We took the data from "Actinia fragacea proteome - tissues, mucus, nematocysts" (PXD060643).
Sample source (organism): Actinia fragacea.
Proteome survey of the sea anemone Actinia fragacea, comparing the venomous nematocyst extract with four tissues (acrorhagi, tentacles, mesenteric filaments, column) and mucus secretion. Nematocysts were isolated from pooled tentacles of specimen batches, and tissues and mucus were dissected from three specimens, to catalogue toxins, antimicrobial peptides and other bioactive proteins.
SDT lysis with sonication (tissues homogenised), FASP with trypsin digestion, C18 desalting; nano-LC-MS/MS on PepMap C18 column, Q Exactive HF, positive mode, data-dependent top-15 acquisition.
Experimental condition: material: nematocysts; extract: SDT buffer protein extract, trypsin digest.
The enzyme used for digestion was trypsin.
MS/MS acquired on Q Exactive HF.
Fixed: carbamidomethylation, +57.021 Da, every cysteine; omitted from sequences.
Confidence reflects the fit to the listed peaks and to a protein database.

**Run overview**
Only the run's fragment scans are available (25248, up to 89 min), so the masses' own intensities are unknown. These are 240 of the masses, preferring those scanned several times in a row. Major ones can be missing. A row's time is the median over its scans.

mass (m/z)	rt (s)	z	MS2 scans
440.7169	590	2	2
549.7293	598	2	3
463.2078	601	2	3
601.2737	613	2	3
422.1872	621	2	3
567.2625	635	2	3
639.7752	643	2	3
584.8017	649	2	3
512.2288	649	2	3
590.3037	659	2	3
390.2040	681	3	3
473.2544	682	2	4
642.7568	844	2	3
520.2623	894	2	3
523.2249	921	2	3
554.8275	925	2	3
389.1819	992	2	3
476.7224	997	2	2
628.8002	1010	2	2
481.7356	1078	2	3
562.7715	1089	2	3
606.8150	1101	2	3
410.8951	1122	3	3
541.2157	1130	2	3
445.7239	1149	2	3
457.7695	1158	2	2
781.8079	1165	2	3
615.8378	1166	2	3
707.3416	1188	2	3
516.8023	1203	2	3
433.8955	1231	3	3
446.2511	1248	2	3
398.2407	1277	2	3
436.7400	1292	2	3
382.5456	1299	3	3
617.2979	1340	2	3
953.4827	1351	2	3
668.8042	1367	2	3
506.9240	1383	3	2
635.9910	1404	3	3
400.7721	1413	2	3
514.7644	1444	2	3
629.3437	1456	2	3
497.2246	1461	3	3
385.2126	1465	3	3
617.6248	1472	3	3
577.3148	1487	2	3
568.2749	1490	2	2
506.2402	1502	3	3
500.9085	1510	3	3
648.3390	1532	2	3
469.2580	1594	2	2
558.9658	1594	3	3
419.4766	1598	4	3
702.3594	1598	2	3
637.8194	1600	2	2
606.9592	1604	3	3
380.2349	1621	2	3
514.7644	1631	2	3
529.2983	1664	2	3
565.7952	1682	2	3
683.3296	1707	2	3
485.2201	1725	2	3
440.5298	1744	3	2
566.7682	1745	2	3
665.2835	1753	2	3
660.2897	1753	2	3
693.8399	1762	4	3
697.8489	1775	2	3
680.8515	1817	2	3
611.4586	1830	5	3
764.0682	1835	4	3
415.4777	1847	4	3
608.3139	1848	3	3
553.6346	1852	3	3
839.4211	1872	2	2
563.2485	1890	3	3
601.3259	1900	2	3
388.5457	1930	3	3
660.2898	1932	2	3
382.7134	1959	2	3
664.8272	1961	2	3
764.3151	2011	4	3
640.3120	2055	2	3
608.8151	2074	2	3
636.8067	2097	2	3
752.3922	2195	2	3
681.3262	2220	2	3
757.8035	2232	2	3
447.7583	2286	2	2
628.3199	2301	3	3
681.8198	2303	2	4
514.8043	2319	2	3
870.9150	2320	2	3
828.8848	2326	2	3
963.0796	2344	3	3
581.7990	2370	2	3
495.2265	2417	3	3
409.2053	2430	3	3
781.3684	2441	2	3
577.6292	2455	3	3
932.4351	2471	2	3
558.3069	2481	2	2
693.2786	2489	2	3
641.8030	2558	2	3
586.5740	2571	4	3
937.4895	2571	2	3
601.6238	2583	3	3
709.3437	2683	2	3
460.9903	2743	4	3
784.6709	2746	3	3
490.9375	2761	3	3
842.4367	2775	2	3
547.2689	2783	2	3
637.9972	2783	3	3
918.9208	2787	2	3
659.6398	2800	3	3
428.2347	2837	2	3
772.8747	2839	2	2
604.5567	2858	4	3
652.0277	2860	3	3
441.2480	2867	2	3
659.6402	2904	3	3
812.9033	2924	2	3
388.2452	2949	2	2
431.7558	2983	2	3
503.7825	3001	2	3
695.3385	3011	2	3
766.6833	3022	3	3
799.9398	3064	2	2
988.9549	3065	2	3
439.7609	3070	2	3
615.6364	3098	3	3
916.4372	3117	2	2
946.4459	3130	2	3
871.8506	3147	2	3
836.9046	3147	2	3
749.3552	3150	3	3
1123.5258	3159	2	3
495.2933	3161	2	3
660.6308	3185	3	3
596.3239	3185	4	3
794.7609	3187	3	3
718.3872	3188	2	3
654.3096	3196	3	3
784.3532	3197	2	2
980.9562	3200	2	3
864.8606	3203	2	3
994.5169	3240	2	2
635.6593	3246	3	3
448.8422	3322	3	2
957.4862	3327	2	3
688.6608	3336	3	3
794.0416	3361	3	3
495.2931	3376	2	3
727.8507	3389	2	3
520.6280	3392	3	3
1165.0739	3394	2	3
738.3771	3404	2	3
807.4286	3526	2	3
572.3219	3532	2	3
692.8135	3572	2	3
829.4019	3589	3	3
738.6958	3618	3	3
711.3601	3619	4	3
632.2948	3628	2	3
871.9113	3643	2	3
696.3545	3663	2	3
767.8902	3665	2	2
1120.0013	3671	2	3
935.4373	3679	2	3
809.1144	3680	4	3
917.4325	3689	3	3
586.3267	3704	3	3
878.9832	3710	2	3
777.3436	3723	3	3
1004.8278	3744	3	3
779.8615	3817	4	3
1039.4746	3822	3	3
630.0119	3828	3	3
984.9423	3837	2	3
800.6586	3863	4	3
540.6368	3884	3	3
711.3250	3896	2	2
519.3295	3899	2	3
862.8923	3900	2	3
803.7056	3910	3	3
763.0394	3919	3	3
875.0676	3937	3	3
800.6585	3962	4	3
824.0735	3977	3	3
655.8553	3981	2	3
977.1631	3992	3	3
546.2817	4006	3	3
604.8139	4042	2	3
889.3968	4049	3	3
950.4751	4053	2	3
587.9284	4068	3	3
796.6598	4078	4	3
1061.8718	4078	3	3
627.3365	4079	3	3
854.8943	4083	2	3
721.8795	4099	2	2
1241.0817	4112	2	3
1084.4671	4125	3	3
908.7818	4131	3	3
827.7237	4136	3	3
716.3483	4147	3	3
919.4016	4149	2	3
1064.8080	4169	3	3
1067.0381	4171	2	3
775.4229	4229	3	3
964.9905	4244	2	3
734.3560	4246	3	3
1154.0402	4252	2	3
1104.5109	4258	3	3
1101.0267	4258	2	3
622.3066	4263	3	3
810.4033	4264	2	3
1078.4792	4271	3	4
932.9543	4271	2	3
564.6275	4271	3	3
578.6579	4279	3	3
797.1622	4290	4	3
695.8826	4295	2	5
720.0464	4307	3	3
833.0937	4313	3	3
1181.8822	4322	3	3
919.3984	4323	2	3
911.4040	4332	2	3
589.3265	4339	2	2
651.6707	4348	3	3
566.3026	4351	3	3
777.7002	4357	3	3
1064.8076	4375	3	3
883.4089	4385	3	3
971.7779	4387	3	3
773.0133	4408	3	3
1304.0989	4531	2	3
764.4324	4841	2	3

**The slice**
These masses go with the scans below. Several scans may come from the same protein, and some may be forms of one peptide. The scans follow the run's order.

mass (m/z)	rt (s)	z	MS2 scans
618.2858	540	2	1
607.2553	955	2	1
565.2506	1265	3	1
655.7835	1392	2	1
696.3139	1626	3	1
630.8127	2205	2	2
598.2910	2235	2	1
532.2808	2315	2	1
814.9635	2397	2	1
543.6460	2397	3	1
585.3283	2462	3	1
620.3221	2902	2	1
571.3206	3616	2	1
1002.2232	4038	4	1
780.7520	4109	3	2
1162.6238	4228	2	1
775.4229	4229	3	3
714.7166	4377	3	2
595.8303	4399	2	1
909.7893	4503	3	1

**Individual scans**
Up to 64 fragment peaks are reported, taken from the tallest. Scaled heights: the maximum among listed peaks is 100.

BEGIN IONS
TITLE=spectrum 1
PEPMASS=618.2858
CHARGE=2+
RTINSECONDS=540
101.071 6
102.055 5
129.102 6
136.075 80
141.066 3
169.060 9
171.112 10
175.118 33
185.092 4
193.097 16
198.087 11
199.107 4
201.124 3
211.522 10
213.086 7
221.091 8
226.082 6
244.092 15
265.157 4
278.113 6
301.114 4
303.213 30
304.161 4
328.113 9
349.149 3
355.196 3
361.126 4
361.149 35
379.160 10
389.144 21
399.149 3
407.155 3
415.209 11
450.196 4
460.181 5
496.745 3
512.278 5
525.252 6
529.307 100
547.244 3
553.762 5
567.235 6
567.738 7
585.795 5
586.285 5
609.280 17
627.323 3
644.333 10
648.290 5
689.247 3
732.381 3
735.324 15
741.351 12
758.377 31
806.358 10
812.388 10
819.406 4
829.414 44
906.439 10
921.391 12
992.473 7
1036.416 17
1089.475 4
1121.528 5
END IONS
Proposed peptide: EGGYANDPEKR (99%)
Source protein: Calpain-5-like (LOC116301588, A0A6P8IIL7, Actinia tenebrosa)
Explained peaks:
- a1, 102.055
- Imm-Y, 136.075
- b2-H2O, 169.060
- y1, 175.118
- int(DP-CO), 185.092
- int(GY-CO), 193.097
- int(DP), 213.086
- int(GY), 221.091
- b3-H2O, 226.082
- b3, 244.092
- int(GGY), 278.113
- int(AND), 301.114
- y2, 303.213
- int(YAN), 349.149
- int(PEK), 355.196
- a4, 379.160
- b4-H2O, 389.144
- b4, 407.155
- y7++, 415.209
- b5-H2O, 460.181
- y8++, 496.745
- y4-NH3, 512.278
- y9++, 525.252
- y4, 529.307
- y10++, 553.762
- prec-H2O++, 609.280
- y5, 644.333
- b7-H2O, 689.247
- y6-NH3, 741.351
- y6, 758.377
- y7-NH3, 812.388
- y7, 829.414
- y8, 992.473

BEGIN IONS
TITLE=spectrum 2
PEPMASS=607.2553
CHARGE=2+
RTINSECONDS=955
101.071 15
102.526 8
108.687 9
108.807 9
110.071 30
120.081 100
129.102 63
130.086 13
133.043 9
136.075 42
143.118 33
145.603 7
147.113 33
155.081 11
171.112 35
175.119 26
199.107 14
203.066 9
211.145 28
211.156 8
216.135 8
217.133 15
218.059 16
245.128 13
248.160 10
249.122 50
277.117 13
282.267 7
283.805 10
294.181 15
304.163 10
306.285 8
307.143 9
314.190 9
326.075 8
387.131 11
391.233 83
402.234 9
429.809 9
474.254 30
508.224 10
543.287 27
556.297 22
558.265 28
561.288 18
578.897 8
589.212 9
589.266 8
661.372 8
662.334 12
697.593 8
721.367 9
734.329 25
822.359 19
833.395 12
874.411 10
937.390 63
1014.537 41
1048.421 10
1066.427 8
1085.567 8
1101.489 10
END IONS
Proposed peptide: FEDCTSPETK (99%)
Source protein: RNA helicase (LOC116286429, A0A6P8GX15, Actinia tenebrosa)
Explained peaks:
- Imm-F, 120.081
- y1-H2O, 129.102
- y1-NH3, 130.086
- Imm-C(cam), 133.043
- y1, 147.113
- y2, 248.160
- a2, 249.122
- b2, 277.117
- y4, 474.254
- y5, 561.288
- y6, 662.334
- y7, 822.359
- y8, 937.390
- y9-H2O, 1048.421
- y9, 1066.427

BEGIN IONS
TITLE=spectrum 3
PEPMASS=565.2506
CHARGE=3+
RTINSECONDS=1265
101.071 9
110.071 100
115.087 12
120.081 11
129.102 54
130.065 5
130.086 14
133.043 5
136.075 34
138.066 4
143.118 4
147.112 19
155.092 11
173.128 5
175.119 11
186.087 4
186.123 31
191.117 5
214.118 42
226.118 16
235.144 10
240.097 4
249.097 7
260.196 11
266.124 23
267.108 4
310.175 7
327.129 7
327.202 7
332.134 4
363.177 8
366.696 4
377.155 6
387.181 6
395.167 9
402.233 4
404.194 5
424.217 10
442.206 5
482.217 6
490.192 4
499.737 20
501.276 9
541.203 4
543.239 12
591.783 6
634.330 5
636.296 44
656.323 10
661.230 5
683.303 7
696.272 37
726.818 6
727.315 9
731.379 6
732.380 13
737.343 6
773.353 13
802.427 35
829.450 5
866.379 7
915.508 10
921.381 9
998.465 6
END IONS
Proposed peptide: HQEWDPQHPDNYK (99%)
Source protein: Calpain-5-like (LOC116301588, A0A6P8IIL7, Actinia tenebrosa)
Explained peaks:
- Imm-Q, 101.071
- Imm-H, 110.071
- y1-H2O, 129.102
- y1-NH3, 130.086
- Imm-Y, 136.075
- y1, 147.112
- int(PQ), 226.118
- b2-NH3, 249.097
- b2, 266.124
- y2, 310.175
- int(PDN), 327.129
- int(PQH), 363.177
- b3-H2O, 377.155
- y6++, 387.181
- b3, 395.167
- y3, 424.217
- y7-H2O++, 442.206
- int(PDNY), 490.192
- y8++, 499.737
- y5, 636.296
- b5, 696.272
- y6, 773.353
- b7, 921.381
- y8, 998.465

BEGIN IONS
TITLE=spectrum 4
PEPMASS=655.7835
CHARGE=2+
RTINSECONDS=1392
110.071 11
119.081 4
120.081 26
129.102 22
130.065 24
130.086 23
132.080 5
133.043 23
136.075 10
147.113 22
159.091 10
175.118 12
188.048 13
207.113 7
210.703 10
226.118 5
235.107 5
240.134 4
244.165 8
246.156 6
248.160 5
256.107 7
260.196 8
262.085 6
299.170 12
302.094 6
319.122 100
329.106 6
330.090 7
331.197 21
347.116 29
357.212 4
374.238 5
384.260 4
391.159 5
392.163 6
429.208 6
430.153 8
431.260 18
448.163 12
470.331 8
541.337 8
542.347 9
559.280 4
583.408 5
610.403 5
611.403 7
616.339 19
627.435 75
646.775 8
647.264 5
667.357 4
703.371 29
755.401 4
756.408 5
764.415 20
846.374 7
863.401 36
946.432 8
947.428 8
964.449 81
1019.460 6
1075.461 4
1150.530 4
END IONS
Proposed peptide: no peptide assigned

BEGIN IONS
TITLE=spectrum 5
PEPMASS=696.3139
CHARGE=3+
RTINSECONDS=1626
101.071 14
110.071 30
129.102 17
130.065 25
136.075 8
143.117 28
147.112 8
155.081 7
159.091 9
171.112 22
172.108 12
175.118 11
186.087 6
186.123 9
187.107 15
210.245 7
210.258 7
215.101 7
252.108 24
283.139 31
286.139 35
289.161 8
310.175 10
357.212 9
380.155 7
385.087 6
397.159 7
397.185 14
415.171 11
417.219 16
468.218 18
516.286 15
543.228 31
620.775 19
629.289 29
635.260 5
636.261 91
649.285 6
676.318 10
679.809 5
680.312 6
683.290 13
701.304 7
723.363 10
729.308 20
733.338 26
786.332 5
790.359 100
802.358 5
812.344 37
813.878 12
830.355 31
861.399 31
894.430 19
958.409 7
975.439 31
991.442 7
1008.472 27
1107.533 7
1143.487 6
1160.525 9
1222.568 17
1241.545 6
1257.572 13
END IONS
Proposed peptide: HNYQWTPGQNAGGCVQNR (99%)
Source protein: Calpain-5-like (LOC116301588, A0A6P8IIL7, Actinia tenebrosa)
Explained peaks:
- Imm-Q, 101.071
- Imm-H, 110.071
- Imm-Y, 136.075
- int(PG), 155.081
- Imm-W, 159.091
- y1, 175.118
- int(GQ), 186.087
- b2, 252.108
- int(PGQ), 283.139
- y2, 289.161
- b3-H2O, 397.159
- b3, 415.171
- y3, 417.219
- int(PGQNA), 468.218
- y4, 516.286
- b4, 543.228
- y12-NH3++, 620.775
- y12++, 629.289
- b11++, 649.285
- y5, 676.318
- y13++, 679.809
- y13++ 13C, 680.312
- b5, 729.308
- y6, 733.338
- y7, 790.359
- a6, 802.358
- b6-H2O, 812.344
- b6, 830.355
- y8, 861.399
- y9-NH3, 958.409
- y9, 975.439
- y11-NH3, 1143.487
- y11, 1160.525
- y12, 1257.572

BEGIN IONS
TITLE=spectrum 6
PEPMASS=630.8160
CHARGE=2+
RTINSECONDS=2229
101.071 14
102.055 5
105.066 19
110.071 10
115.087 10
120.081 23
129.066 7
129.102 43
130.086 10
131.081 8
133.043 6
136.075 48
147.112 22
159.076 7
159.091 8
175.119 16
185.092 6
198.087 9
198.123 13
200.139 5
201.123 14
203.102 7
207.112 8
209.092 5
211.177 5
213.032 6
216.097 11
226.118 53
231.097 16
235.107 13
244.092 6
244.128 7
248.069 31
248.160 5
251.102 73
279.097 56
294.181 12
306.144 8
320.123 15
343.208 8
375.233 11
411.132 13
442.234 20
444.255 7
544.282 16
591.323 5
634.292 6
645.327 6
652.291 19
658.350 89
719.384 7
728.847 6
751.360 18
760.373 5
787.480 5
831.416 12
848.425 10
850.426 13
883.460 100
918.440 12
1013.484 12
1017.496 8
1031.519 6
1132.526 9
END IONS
Proposed peptide: KDWADALDQAK (90%)
Source protein: Uncharacterized protein LOC116300823 (LOC116300823, A0A6P8IFX5, Actinia tenebrosa)
Explained peaks:
- Imm-Q, 101.071
- y1-H2O, 129.102
- y1-NH3, 130.086
- y1, 147.112
- Imm-W, 159.091
- y2-H2O, 200.139
- y2-NH3, 201.123
- b2-H2O, 226.118
- b2, 244.128
- y7, 760.373
- y8, 831.416
- y9, 1017.496
- y10, 1132.526
Likely interfering peptide: GASAFSDYNKEQFTPAR (3+), giving b2 129.066, y1 175.119, b3 216.097, y3 343.208, y4 444.255, y5 591.323, y6 719.384, y7 848.425

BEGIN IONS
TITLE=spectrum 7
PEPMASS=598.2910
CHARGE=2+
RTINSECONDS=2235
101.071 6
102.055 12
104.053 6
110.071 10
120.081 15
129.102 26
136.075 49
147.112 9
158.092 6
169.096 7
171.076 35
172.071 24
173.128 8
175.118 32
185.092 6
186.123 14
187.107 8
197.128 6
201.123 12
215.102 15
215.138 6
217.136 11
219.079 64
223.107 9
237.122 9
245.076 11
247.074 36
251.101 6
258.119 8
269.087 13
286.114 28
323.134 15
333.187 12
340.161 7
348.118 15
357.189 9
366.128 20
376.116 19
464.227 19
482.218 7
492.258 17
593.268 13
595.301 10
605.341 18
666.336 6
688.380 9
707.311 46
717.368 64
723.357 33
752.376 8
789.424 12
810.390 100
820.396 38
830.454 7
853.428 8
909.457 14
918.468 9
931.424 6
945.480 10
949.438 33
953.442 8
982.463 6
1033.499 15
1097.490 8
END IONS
Proposed peptide: GNNVSGALCFR as its M+1 isotope (90%)
Source protein: Acetyl-coenzyme A synthetase (LOC116287700, A0A6P8H1G6, Actinia tenebrosa)
Explained peaks:
- Imm-F, 120.081
- y1-NH3, 158.092
- b2, 172.071
- y1, 175.118
- a3, 258.119
- b3-NH3, 269.087
- b3, 286.114
- y3, 482.218
- y4, 595.301
- y5, 666.336
- y6, 723.357
- y7, 810.390
- y8, 909.457
Likely interfering peptide: DMELNEMSAR (2+), giving b2 247.074, y3 333.187, b3 376.116, y4 464.227, y5 593.268, y6 707.311, y7 820.396, y8 949.438

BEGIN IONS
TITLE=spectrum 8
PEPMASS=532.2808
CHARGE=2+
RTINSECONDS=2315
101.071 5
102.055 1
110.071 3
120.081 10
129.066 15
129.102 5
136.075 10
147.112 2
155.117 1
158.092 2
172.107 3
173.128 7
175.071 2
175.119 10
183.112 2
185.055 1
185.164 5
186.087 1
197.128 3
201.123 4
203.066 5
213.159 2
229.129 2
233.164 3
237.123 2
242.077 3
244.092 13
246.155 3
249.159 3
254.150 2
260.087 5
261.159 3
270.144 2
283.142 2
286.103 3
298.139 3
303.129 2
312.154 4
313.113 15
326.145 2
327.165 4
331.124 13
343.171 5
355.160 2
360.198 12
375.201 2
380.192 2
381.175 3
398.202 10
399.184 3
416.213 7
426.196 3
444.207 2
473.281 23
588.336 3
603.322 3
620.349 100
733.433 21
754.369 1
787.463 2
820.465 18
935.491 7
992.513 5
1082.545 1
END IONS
Proposed peptide: AGDSIFINAR (99%)
Source protein: Calpain-5-like (LOC116301588, A0A6P8IIL7, Actinia tenebrosa)
Explained peaks:
- a2, 101.071
- Imm-F, 120.081
- b2, 129.066
- y1-NH3, 158.092
- int(SI-CO), 173.128
- int(DS-CO), 175.071
- y1, 175.119
- int(SI-H2O), 183.112
- int(DS-H2O), 185.055
- int(NA), 186.087
- int(SI), 201.123
- int(DS), 203.066
- y2-NH3, 229.129
- int(IF-CO), 233.164
- int(GDS-H2O), 242.077
- b3, 244.092
- y2, 246.155
- int(GDS), 260.087
- int(IF), 261.159
- a4, 303.129
- b4-H2O, 313.113
- b4, 331.124
- y3-NH3, 343.171
- y3, 360.198
- int(FIN), 375.201
- a5, 416.213
- b5-H2O, 426.196
- b5, 444.207
- y4, 473.281
- y5-NH3, 603.322
- y5, 620.349
- y6, 733.433
- y7, 820.465
- y8, 935.491
- y9, 992.513

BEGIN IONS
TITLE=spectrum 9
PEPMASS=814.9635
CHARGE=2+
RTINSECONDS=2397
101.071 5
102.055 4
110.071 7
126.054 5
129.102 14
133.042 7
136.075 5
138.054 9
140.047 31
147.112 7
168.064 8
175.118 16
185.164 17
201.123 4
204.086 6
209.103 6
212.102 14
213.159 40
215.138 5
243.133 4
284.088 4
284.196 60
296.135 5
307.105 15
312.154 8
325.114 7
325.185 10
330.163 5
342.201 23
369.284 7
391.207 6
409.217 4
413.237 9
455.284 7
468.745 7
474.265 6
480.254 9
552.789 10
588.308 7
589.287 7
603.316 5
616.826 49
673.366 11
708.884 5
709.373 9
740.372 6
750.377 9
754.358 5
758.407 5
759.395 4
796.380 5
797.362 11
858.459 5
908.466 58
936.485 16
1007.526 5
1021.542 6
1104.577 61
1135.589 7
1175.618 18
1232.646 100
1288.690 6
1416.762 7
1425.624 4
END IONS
Proposed peptide: LVALPNLPAHQQTAR (99%)
Source protein: Uncharacterized protein LOC116300823 (LOC116300823, A0A6P8IFX5, Actinia tenebrosa)
Explained peaks:
- Imm-Q, 101.071
- Imm-H, 110.071
- y1, 175.118
- a2, 185.164
- int(AH), 209.103
- int(PN), 212.102
- b2, 213.159
- b3, 284.196
- int(LPN), 325.185
- y5, 603.316
- y11++, 616.826
- y12++, 673.366
- y13++, 708.884
- y6, 740.372
- y8, 908.466
- y9, 1021.542
- y10, 1135.589
- y11, 1232.646
- y13, 1416.762

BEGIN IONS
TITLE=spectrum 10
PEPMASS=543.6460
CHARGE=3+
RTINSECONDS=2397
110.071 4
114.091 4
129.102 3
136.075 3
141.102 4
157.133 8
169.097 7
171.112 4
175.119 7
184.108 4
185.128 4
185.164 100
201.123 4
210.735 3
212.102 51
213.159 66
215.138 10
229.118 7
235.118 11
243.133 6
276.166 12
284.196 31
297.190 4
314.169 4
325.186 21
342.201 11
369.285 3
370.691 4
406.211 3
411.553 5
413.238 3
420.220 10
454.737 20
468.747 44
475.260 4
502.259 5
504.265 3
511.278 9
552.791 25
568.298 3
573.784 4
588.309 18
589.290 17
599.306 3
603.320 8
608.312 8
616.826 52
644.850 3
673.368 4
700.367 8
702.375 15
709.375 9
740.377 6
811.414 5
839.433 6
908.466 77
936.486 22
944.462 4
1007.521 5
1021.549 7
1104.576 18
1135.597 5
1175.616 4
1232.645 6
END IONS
The same neutral mass as scan 9, in a different charge state and at about the same time. The peaks in common include scan 9's y5, y6, y8, y9, y10, y11, y11++ and y12++.
Proposed peptide: LVALPNLPAHQQTAR (99%)
Source protein: Uncharacterized protein LOC116300823 (LOC116300823, A0A6P8IFX5, Actinia tenebrosa)
Explained peaks:
- Imm-H, 110.071
- int(PA-CO), 141.102
- int(AL-CO), 157.133
- int(PA), 169.097
- int(VA), 171.112
- y1, 175.119
- int(PN-CO), 184.108
- int(AL), 185.128
- a2, 185.164
- int(PN), 212.102
- b2, 213.159
- b3, 284.196
- int(LPN), 325.186
- y6++, 370.691
- y7++, 406.211
- y8++, 454.737
- y4, 475.260
- y9++, 511.278
- y10++, 568.298
- y5, 603.320
- y11-NH3++, 608.312
- y11++, 616.826
- y12++, 673.368
- y13-NH3++, 700.367
- y6, 740.377
- y7, 811.414
- y8, 908.466
- y9, 1021.549
- y10, 1135.597
- y11, 1232.645

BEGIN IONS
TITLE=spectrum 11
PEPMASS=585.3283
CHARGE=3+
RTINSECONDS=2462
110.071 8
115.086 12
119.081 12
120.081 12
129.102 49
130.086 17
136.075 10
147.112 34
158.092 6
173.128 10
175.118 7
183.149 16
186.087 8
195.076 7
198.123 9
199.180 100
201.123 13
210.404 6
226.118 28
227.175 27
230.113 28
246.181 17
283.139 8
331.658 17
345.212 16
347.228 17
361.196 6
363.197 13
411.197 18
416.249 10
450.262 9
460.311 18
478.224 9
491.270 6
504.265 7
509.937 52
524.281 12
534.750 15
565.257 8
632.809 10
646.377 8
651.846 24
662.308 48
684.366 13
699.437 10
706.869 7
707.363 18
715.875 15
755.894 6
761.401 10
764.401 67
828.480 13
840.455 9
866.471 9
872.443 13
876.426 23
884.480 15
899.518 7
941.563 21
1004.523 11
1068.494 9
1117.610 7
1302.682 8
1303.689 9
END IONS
Proposed peptide: LLPQGQLKDDADITVK (75%)
Explained peaks:
- y1-H2O, 129.102
- y1-NH3, 130.086
- y1, 147.112
- int(QG-CO), 158.092
- int(TV-CO), 173.128
- int(QG), 186.087
- int(PQ-CO), 198.123
- a2, 199.180
- int(TV), 201.123
- int(PQ), 226.118
- b2, 227.175
- y2, 246.181
- int(PQG), 283.139
- y3, 347.228
- int(PQGQ), 411.197
- y4, 460.311
- y14+++, 509.937
- int(PQGQL), 524.281
- y6, 646.377
- y12++, 651.846
- y13-H2O++, 706.869
- y13-NH3++, 707.363
- y13++, 715.875
- y14-NH3++, 755.894
- y7, 761.401
- y14++, 764.401
- y8, 876.426
- y9, 1004.523
- y10, 1117.610
- y12, 1302.682
- y12 13C, 1303.689

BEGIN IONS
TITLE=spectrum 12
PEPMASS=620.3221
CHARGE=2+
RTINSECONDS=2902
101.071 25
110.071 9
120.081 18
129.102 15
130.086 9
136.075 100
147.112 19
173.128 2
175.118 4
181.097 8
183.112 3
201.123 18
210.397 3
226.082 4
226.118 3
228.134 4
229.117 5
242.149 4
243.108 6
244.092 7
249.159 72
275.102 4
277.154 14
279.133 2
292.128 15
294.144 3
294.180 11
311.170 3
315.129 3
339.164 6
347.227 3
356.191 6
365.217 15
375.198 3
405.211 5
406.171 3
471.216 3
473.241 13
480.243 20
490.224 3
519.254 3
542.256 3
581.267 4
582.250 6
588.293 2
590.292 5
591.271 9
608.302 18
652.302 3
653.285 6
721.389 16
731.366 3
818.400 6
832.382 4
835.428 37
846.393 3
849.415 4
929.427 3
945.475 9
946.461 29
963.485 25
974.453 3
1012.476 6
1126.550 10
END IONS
Proposed peptide: LYQNLQDAFK (99%)
Source protein: Uncharacterized protein LOC116300823 (LOC116300823, A0A6P8IFX5, Actinia tenebrosa)
Explained peaks:
- Imm-Q, 101.071
- Imm-F, 120.081
- y1-H2O, 129.102
- y1-NH3, 130.086
- Imm-Y, 136.075
- y1, 147.112
- int(NL), 228.134
- int(LQ), 242.149
- int(QN), 243.108
- int(QD), 244.092
- a2, 249.159
- b2, 277.154
- int(YQ), 292.128
- y2, 294.180
- int(QDA), 315.129
- int(QNL), 356.191
- y3, 365.217
- b3, 405.211
- int(YQN), 406.171
- int(NLQD), 471.216
- y8-H2O++, 473.241
- y4, 480.243
- b4, 519.254
- y5-H2O, 590.292
- y5-NH3, 591.271
- y5, 608.302
- y6, 721.389
- y7-NH3, 818.400
- y7, 835.428
- b8-NH3, 929.427
- y8-H2O, 945.475
- b8, 946.461
- y8, 963.485
- y9, 1126.550

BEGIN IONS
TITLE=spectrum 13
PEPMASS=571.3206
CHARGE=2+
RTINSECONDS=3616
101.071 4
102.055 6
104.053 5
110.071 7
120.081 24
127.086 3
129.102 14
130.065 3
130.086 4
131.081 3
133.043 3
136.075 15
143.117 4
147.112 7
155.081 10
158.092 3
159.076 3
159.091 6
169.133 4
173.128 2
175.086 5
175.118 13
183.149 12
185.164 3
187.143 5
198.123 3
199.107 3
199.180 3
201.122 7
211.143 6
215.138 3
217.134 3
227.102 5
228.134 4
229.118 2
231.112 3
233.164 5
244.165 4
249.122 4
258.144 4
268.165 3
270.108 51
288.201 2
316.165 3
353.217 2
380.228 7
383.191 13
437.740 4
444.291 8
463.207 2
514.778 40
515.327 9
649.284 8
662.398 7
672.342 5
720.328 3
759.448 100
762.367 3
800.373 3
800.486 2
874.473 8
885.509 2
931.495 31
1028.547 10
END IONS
Proposed peptide: LPGDPFAGVIR (99%)
Source protein: Uncharacterized protein LOC116301037 (LOC116301037, A0A6P8IGJ0, Actinia tenebrosa)
Explained peaks:
- Imm-F, 120.081
- int(PG-CO), 127.086
- int(PG), 155.081
- y1-NH3, 158.092
- y1, 175.118
- a2, 183.149
- b2, 211.143
- int(AGV), 228.134
- b3, 268.165
- int(PGD), 270.108
- y2, 288.201
- int(PFA), 316.165
- y7++, 380.228
- b4, 383.191
- y8++, 437.740
- y4, 444.291
- y10++, 514.778
- y5, 515.327
- y6, 662.398
- y7, 759.448
- y8, 874.473
- y9, 931.495
- y10, 1028.547

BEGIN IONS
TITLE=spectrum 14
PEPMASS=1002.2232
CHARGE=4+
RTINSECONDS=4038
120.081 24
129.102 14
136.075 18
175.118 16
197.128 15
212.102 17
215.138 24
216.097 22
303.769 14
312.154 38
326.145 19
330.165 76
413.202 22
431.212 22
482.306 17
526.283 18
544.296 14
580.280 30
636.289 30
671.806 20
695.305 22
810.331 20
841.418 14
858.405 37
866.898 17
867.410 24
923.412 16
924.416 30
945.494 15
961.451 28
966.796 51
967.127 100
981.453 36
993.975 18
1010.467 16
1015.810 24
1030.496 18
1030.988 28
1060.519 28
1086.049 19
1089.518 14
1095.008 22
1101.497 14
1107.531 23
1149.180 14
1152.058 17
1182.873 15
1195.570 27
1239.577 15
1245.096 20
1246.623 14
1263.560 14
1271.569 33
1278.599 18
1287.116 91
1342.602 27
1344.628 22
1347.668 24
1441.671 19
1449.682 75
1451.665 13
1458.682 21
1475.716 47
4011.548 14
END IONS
Proposed peptide: ITDLTSNTNFPNNPSSIEVLDKFDAPHNIDDNYGAR as its M+1 isotope (35%) or ITDLTSNTNFPNN[+0.9840]PSSIEVLDKFDAPHNIDDNYGAR (30%) or ITDLTSNTN[+0.9840]FPNNPSSIEVLDKFDAPHNIDDNYGAR (10%) or ITDLTSN[+0.9840]TNFPNNPSSIEVLDKFDAPHNIDDNYGAR (10%)
A deamidated peptide is hard to tell from a heavier isotope of the unmodified one.
Source protein: Uncharacterized protein LOC116301037 (LOC116301037, A0A6P8IGJ0, Actinia tenebrosa)
Explained peaks (first sequence):
- Imm-F, 120.081
- Imm-Y, 136.075
- y1, 175.118
- b2-H2O, 197.128
- int(PN), 212.102
- b2, 215.138
- int(NT), 216.097
- b3-H2O, 312.154
- int(PNN), 326.145
- b3, 330.165
- int(TDLT), 431.212
- b5-H2O, 526.283
- b5, 544.296
- y5, 580.280
- y11++, 636.289
- y12++, 671.806
- y6, 695.305
- y7, 810.331
- y23+++, 858.405
- y15++, 866.898
- y8, 923.412
- y16++, 924.416
- y26+++, 966.796
- y26+++ 13C, 967.127
- y27+++, 1015.810
- y18++, 1030.496
- b10-H2O, 1089.518
- y19++, 1095.008
- b10, 1107.531
- y11, 1271.569
- y23-NH3++, 1278.599
- y23++, 1287.116
- y12, 1342.602
- y26++, 1449.682
- b27-H2O++, 1475.716

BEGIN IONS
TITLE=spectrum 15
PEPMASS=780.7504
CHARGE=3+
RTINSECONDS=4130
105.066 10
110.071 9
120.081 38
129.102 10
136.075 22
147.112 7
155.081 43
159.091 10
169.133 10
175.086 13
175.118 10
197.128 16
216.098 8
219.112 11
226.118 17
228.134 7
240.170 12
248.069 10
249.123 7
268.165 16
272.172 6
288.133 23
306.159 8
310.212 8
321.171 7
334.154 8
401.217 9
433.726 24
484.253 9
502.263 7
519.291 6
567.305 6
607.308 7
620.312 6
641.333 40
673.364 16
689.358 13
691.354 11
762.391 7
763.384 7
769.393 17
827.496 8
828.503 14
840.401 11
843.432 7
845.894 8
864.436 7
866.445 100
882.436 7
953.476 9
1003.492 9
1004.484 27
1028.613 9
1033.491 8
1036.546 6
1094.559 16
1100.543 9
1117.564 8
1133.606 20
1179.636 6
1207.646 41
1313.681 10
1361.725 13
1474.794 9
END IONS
Proposed peptide: GPPGPPGLP[+15.9949]GPPGLPGLPGAPAGPSGR (15%) or GPP[+15.9949]GPPGLPGPPGLPGLPGAPAGPSGR (10%) or GPPGPP[+15.9949]GLPGPPGLPGLPGAPAGPSGR (10%)
Too few site-determining ions to place the modification firmly.
Source protein: Collagen alpha-1(IX) chain-like (LOC116296641, A0A6P8I6A9, Actinia tenebrosa), if the peptide is right
Explained peaks (first sequence):
- b2, 155.081
- y1, 175.118
- int(PGA), 226.118
- int(PGL), 268.165
- y7++, 321.171
- y10++, 433.726
- int(PGPPGL), 519.291
- y13++, 567.305
- y7, 641.333
- b8, 673.364
- y9, 769.393
- b10, 843.432
- y10, 866.445
- y12, 1036.546
- b13, 1094.559
- y13, 1133.606
- b14, 1207.646
- b16, 1361.725
- b17, 1474.794

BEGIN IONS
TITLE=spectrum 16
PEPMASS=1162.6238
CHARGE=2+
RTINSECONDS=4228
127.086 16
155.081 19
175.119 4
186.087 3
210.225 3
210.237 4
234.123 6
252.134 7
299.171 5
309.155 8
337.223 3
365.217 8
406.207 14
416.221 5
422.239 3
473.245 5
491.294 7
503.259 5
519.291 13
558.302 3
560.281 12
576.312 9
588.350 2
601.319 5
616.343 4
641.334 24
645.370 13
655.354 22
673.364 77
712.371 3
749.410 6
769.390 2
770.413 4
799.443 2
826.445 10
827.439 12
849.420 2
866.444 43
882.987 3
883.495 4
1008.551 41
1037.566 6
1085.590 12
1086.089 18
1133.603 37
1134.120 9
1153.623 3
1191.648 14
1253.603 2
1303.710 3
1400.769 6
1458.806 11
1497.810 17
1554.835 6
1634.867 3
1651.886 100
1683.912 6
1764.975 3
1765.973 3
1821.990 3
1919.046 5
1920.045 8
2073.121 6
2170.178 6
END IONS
Proposed peptide: GPPGPPGLPGPPGLPGLPGAPAGPSGR (99%)
Source protein: Collagen alpha-1(IX) chain-like (LOC116296641, A0A6P8I6A9, Actinia tenebrosa)
Explained peaks:
- a2, 127.086
- b2, 155.081
- y1, 175.119
- b3-H2O, 234.123
- b3, 252.134
- b4, 309.155
- int(PPGL), 365.217
- b5, 406.207
- y4, 416.221
- int(PGLPG), 422.239
- y5, 473.245
- b6, 503.259
- int(PGPPGL), 519.291
- y13-H2O++, 558.302
- b7, 560.281
- y7, 641.334
- a8, 645.370
- b8-H2O, 655.354
- b8, 673.364
- y8, 712.371
- y17++, 749.410
- y9, 769.390
- b9, 770.413
- a10, 799.443
- y19++, 826.445
- b10, 827.439
- y10-NH3, 849.420
- y10, 866.444
- y20++, 882.987
- y20++ 13C, 883.495
- y23++, 1008.551
- y25++, 1085.590
- y25++ 13C, 1086.089
- y13, 1133.603
- y26++, 1134.120
- prec-H2O++, 1153.623
- b14, 1191.648
- y15, 1303.710
- y16, 1400.769
- b17, 1458.806
- y17, 1497.810
- y18, 1554.835
- y19-NH3, 1634.867
- y19, 1651.886
- b20, 1683.912
- y20, 1764.975
- y20 13C, 1765.973
- y21, 1821.990
- y22, 1919.046
- y22 13C, 1920.045
- y24, 2073.121
- y25, 2170.178

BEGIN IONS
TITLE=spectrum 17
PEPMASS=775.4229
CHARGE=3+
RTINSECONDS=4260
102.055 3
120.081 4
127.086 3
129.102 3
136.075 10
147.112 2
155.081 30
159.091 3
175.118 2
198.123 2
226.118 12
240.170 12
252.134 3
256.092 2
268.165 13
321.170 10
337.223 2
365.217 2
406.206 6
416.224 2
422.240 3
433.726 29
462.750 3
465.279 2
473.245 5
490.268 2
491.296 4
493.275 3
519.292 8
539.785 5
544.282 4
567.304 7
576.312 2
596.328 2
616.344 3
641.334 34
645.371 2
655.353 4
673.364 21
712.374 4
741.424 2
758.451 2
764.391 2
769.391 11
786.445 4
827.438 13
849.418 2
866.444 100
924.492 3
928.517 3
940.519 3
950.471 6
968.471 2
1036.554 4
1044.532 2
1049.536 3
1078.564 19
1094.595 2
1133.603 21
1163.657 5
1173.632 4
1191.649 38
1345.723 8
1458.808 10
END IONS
Same neutral mass as scan 16, at another charge. Recurring here: scan 16's y1, y4, y5, y7, y8, y9, y10 and y13.
Proposed peptide: GPPGPPGLPGPPGLPGLPGAPAGPSGR (95%)
Source protein: Collagen alpha-1(IX) chain-like (LOC116296641, A0A6P8I6A9, Actinia tenebrosa)
Explained peaks:
- a2, 127.086
- b2, 155.081
- y1, 175.118
- int(PGA), 226.118
- b3, 252.134
- int(PGL), 268.165
- y7++, 321.170
- int(PPGL), 365.217
- b5, 406.206
- y4, 416.224
- int(PGLPG), 422.240
- y10++, 433.726
- y5, 473.245
- y11++, 490.268
- int(PGLPGA), 493.275
- int(PGPPGL), 519.292
- y6, 544.282
- y13++, 567.304
- y7, 641.334
- a8, 645.371
- b8-H2O, 655.353
- b8, 673.364
- y8, 712.374
- y9, 769.391
- b10, 827.438
- y10-NH3, 849.418
- y10, 866.444
- b11, 924.492
- y12, 1036.554
- b13, 1078.564
- y13, 1133.603
- a14, 1163.657
- b14-H2O, 1173.632
- b14, 1191.649
- b16, 1345.723
- b17, 1458.808

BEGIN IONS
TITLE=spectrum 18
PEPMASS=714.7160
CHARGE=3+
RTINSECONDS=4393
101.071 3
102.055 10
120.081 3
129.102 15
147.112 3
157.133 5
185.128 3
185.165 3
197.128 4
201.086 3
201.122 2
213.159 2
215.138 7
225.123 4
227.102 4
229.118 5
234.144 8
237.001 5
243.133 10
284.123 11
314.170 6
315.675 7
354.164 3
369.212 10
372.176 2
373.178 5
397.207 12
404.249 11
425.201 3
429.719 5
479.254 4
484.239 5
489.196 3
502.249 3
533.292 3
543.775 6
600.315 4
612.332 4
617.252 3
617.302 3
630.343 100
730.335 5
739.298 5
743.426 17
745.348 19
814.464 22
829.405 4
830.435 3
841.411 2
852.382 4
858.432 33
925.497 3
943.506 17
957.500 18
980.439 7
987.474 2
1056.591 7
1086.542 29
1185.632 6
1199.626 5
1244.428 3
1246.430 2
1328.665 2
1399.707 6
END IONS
Proposed peptide: unassigned

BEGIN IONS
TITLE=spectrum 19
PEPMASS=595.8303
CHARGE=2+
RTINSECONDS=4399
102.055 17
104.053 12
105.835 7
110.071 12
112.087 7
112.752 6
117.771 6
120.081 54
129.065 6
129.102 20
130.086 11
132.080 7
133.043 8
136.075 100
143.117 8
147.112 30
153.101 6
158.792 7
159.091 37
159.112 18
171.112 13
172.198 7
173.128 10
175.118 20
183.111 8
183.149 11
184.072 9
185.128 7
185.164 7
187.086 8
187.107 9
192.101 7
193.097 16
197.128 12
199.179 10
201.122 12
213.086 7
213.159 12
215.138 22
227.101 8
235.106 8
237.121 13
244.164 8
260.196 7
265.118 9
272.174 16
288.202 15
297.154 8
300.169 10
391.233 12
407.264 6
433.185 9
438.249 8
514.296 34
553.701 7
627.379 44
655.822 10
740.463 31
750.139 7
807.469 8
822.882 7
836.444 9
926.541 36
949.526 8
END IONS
Proposed peptide: YTWLLPELR (99%)
Source protein: Uncharacterized protein LOC116301037 (LOC116301037, A0A6P8IGJ0, Actinia tenebrosa)
Explained peaks:
- Imm-E, 102.055
- Imm-R-NH3, 112.087
- Imm-Y, 136.075
- Imm-W, 159.091
- y1, 175.118
- a2, 237.121
- b2, 265.118
- y2, 288.202
- b3-H2O, 433.185
- y4, 514.296
- y5, 627.379
- y6, 740.463
- y7, 926.541

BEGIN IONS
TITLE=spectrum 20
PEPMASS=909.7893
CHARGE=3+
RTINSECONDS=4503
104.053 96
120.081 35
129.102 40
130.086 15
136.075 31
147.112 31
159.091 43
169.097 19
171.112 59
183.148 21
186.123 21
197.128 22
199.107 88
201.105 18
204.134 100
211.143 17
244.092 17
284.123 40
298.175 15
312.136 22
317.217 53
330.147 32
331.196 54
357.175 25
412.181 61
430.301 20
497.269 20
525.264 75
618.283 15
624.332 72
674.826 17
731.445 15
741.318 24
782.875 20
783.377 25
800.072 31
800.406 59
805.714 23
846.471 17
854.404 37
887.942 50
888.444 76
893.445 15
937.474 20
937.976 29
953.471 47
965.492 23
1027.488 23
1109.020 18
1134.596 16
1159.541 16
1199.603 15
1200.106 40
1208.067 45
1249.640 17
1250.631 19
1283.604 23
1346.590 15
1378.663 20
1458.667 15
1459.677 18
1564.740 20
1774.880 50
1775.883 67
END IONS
Proposed peptide: TPMPADQIVPIWEDCKDMGLLLGK (99%)
Source protein: Alanine--glyoxylate aminotransferase 2, mitochondrial (LOC116306337, A0A6P8J3S5, Actinia tenebrosa)
Explained peaks:
- Imm-M, 104.053
- y1-H2O, 129.102
- y1-NH3, 130.086
- y1, 147.112
- Imm-W, 159.091
- int(PA), 169.097
- a2, 171.112
- int(PI-CO), 183.148
- y2-H2O, 186.123
- int(VP), 197.128
- b2, 199.107
- y2, 204.134
- int(PI), 211.143
- int(DQ), 244.092
- int(PAD), 284.123
- b3-H2O, 312.136
- y3, 317.217
- b3, 330.147
- int(DQI), 357.175
- int(PADQ), 412.181
- y4, 430.301
- int(PADQI), 525.264
- int(PADQIV), 624.332
- y7, 731.445
- b7, 741.318
- y13++, 782.875
- y13++ 13C, 783.377
- y21+++, 800.072
- y21+++ 13C, 800.406
- y8, 846.471
- b8, 854.404
- y15++, 887.942
- y15++ 13C, 888.444
- y16++, 937.474
- y16++ 13C, 937.976
- b9, 953.471
- y10, 1134.596
- y21++, 1199.603
- y21++ 13C, 1200.106
- y12, 1378.663
- y13, 1564.740
- y15, 1774.880
- y15 13C, 1775.883

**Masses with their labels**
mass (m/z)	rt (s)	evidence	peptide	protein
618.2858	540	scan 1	EGGYANDPEKR	Calpain-5-like (A0A6P8IIL7)
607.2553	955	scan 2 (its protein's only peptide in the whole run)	FEDCTSPETK	RNA helicase (A0A6P8GX15) (rests on one peptide)
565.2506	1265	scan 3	HQEWDPQHPDNYK	Calpain-5-like (A0A6P8IIL7)
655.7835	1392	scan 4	no label	-
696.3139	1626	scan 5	HNYQWTPGQNAGGCVQNR	Calpain-5-like (A0A6P8IIL7)
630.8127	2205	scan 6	KDWADALDQAK	Uncharacterized protein LOC116300823 (A0A6P8IFX5)
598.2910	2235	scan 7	GNNVSGALCFR as its M+1 isotope	Acetyl-coenzyme A synthetase (A0A6P8H1G6)
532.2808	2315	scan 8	AGDSIFINAR	Calpain-5-like (A0A6P8IIL7)
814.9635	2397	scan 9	LVALPNLPAHQQTAR	Uncharacterized protein LOC116300823 (A0A6P8IFX5)
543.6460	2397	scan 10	LVALPNLPAHQQTAR	Uncharacterized protein LOC116300823 (A0A6P8IFX5)
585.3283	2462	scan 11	LLPQGQLKDDADITVK (uncertain)	-
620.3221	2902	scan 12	LYQNLQDAFK	Uncharacterized protein LOC116300823 (A0A6P8IFX5)
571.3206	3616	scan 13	LPGDPFAGVIR	Uncharacterized protein LOC116301037 (A0A6P8IGJ0)
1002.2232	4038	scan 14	ITDLTSNTNFPNNPSSIEVLDKFDAPHNIDDNYGAR as its M+1 isotope (uncertain)	Uncharacterized protein LOC116301037 (A0A6P8IGJ0)
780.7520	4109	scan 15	GPPGPPGLP[+15.9949]GPPGLPGLPGAPAGPSGR (only a guess)	Collagen alpha-1(IX) chain-like (A0A6P8I6A9), if the peptide is right
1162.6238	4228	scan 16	GPPGPPGLPGPPGLPGLPGAPAGPSGR	Collagen alpha-1(IX) chain-like (A0A6P8I6A9)
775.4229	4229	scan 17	GPPGPPGLPGPPGLPGLPGAPAGPSGR	Collagen alpha-1(IX) chain-like (A0A6P8I6A9)
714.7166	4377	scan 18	no label	-
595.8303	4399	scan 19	YTWLLPELR	Uncharacterized protein LOC116301037 (A0A6P8IGJ0)
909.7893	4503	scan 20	TPMPADQIVPIWEDCKDMGLLLGK	Alanine--glyoxylate aminotransferase 2, mitochondrial (A0A6P8J3S5)

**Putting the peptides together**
- Scans 1, 3, 5 and 8: 4 peptides of Calpain-5-like (LOC116301588, A0A6P8IIL7, Actinia tenebrosa). These scans cover residues 108-120, 203-213, 362-379 and 444-453 of its 644 residues.
- Scans 6, 9, 10 and 12: 3 peptides of Uncharacterized protein LOC116300823 (LOC116300823, A0A6P8IFX5, Actinia tenebrosa). These scans cover residues 43-57, 325-335 and 347-356 of its 364 residues.
- Scans 13, 14 and 19: 3 peptides of Uncharacterized protein LOC116301037 (LOC116301037, A0A6P8IGJ0, Actinia tenebrosa). These scans cover residues 1880-1888, 2255-2265 and 2276-2311 of its 3003 residues.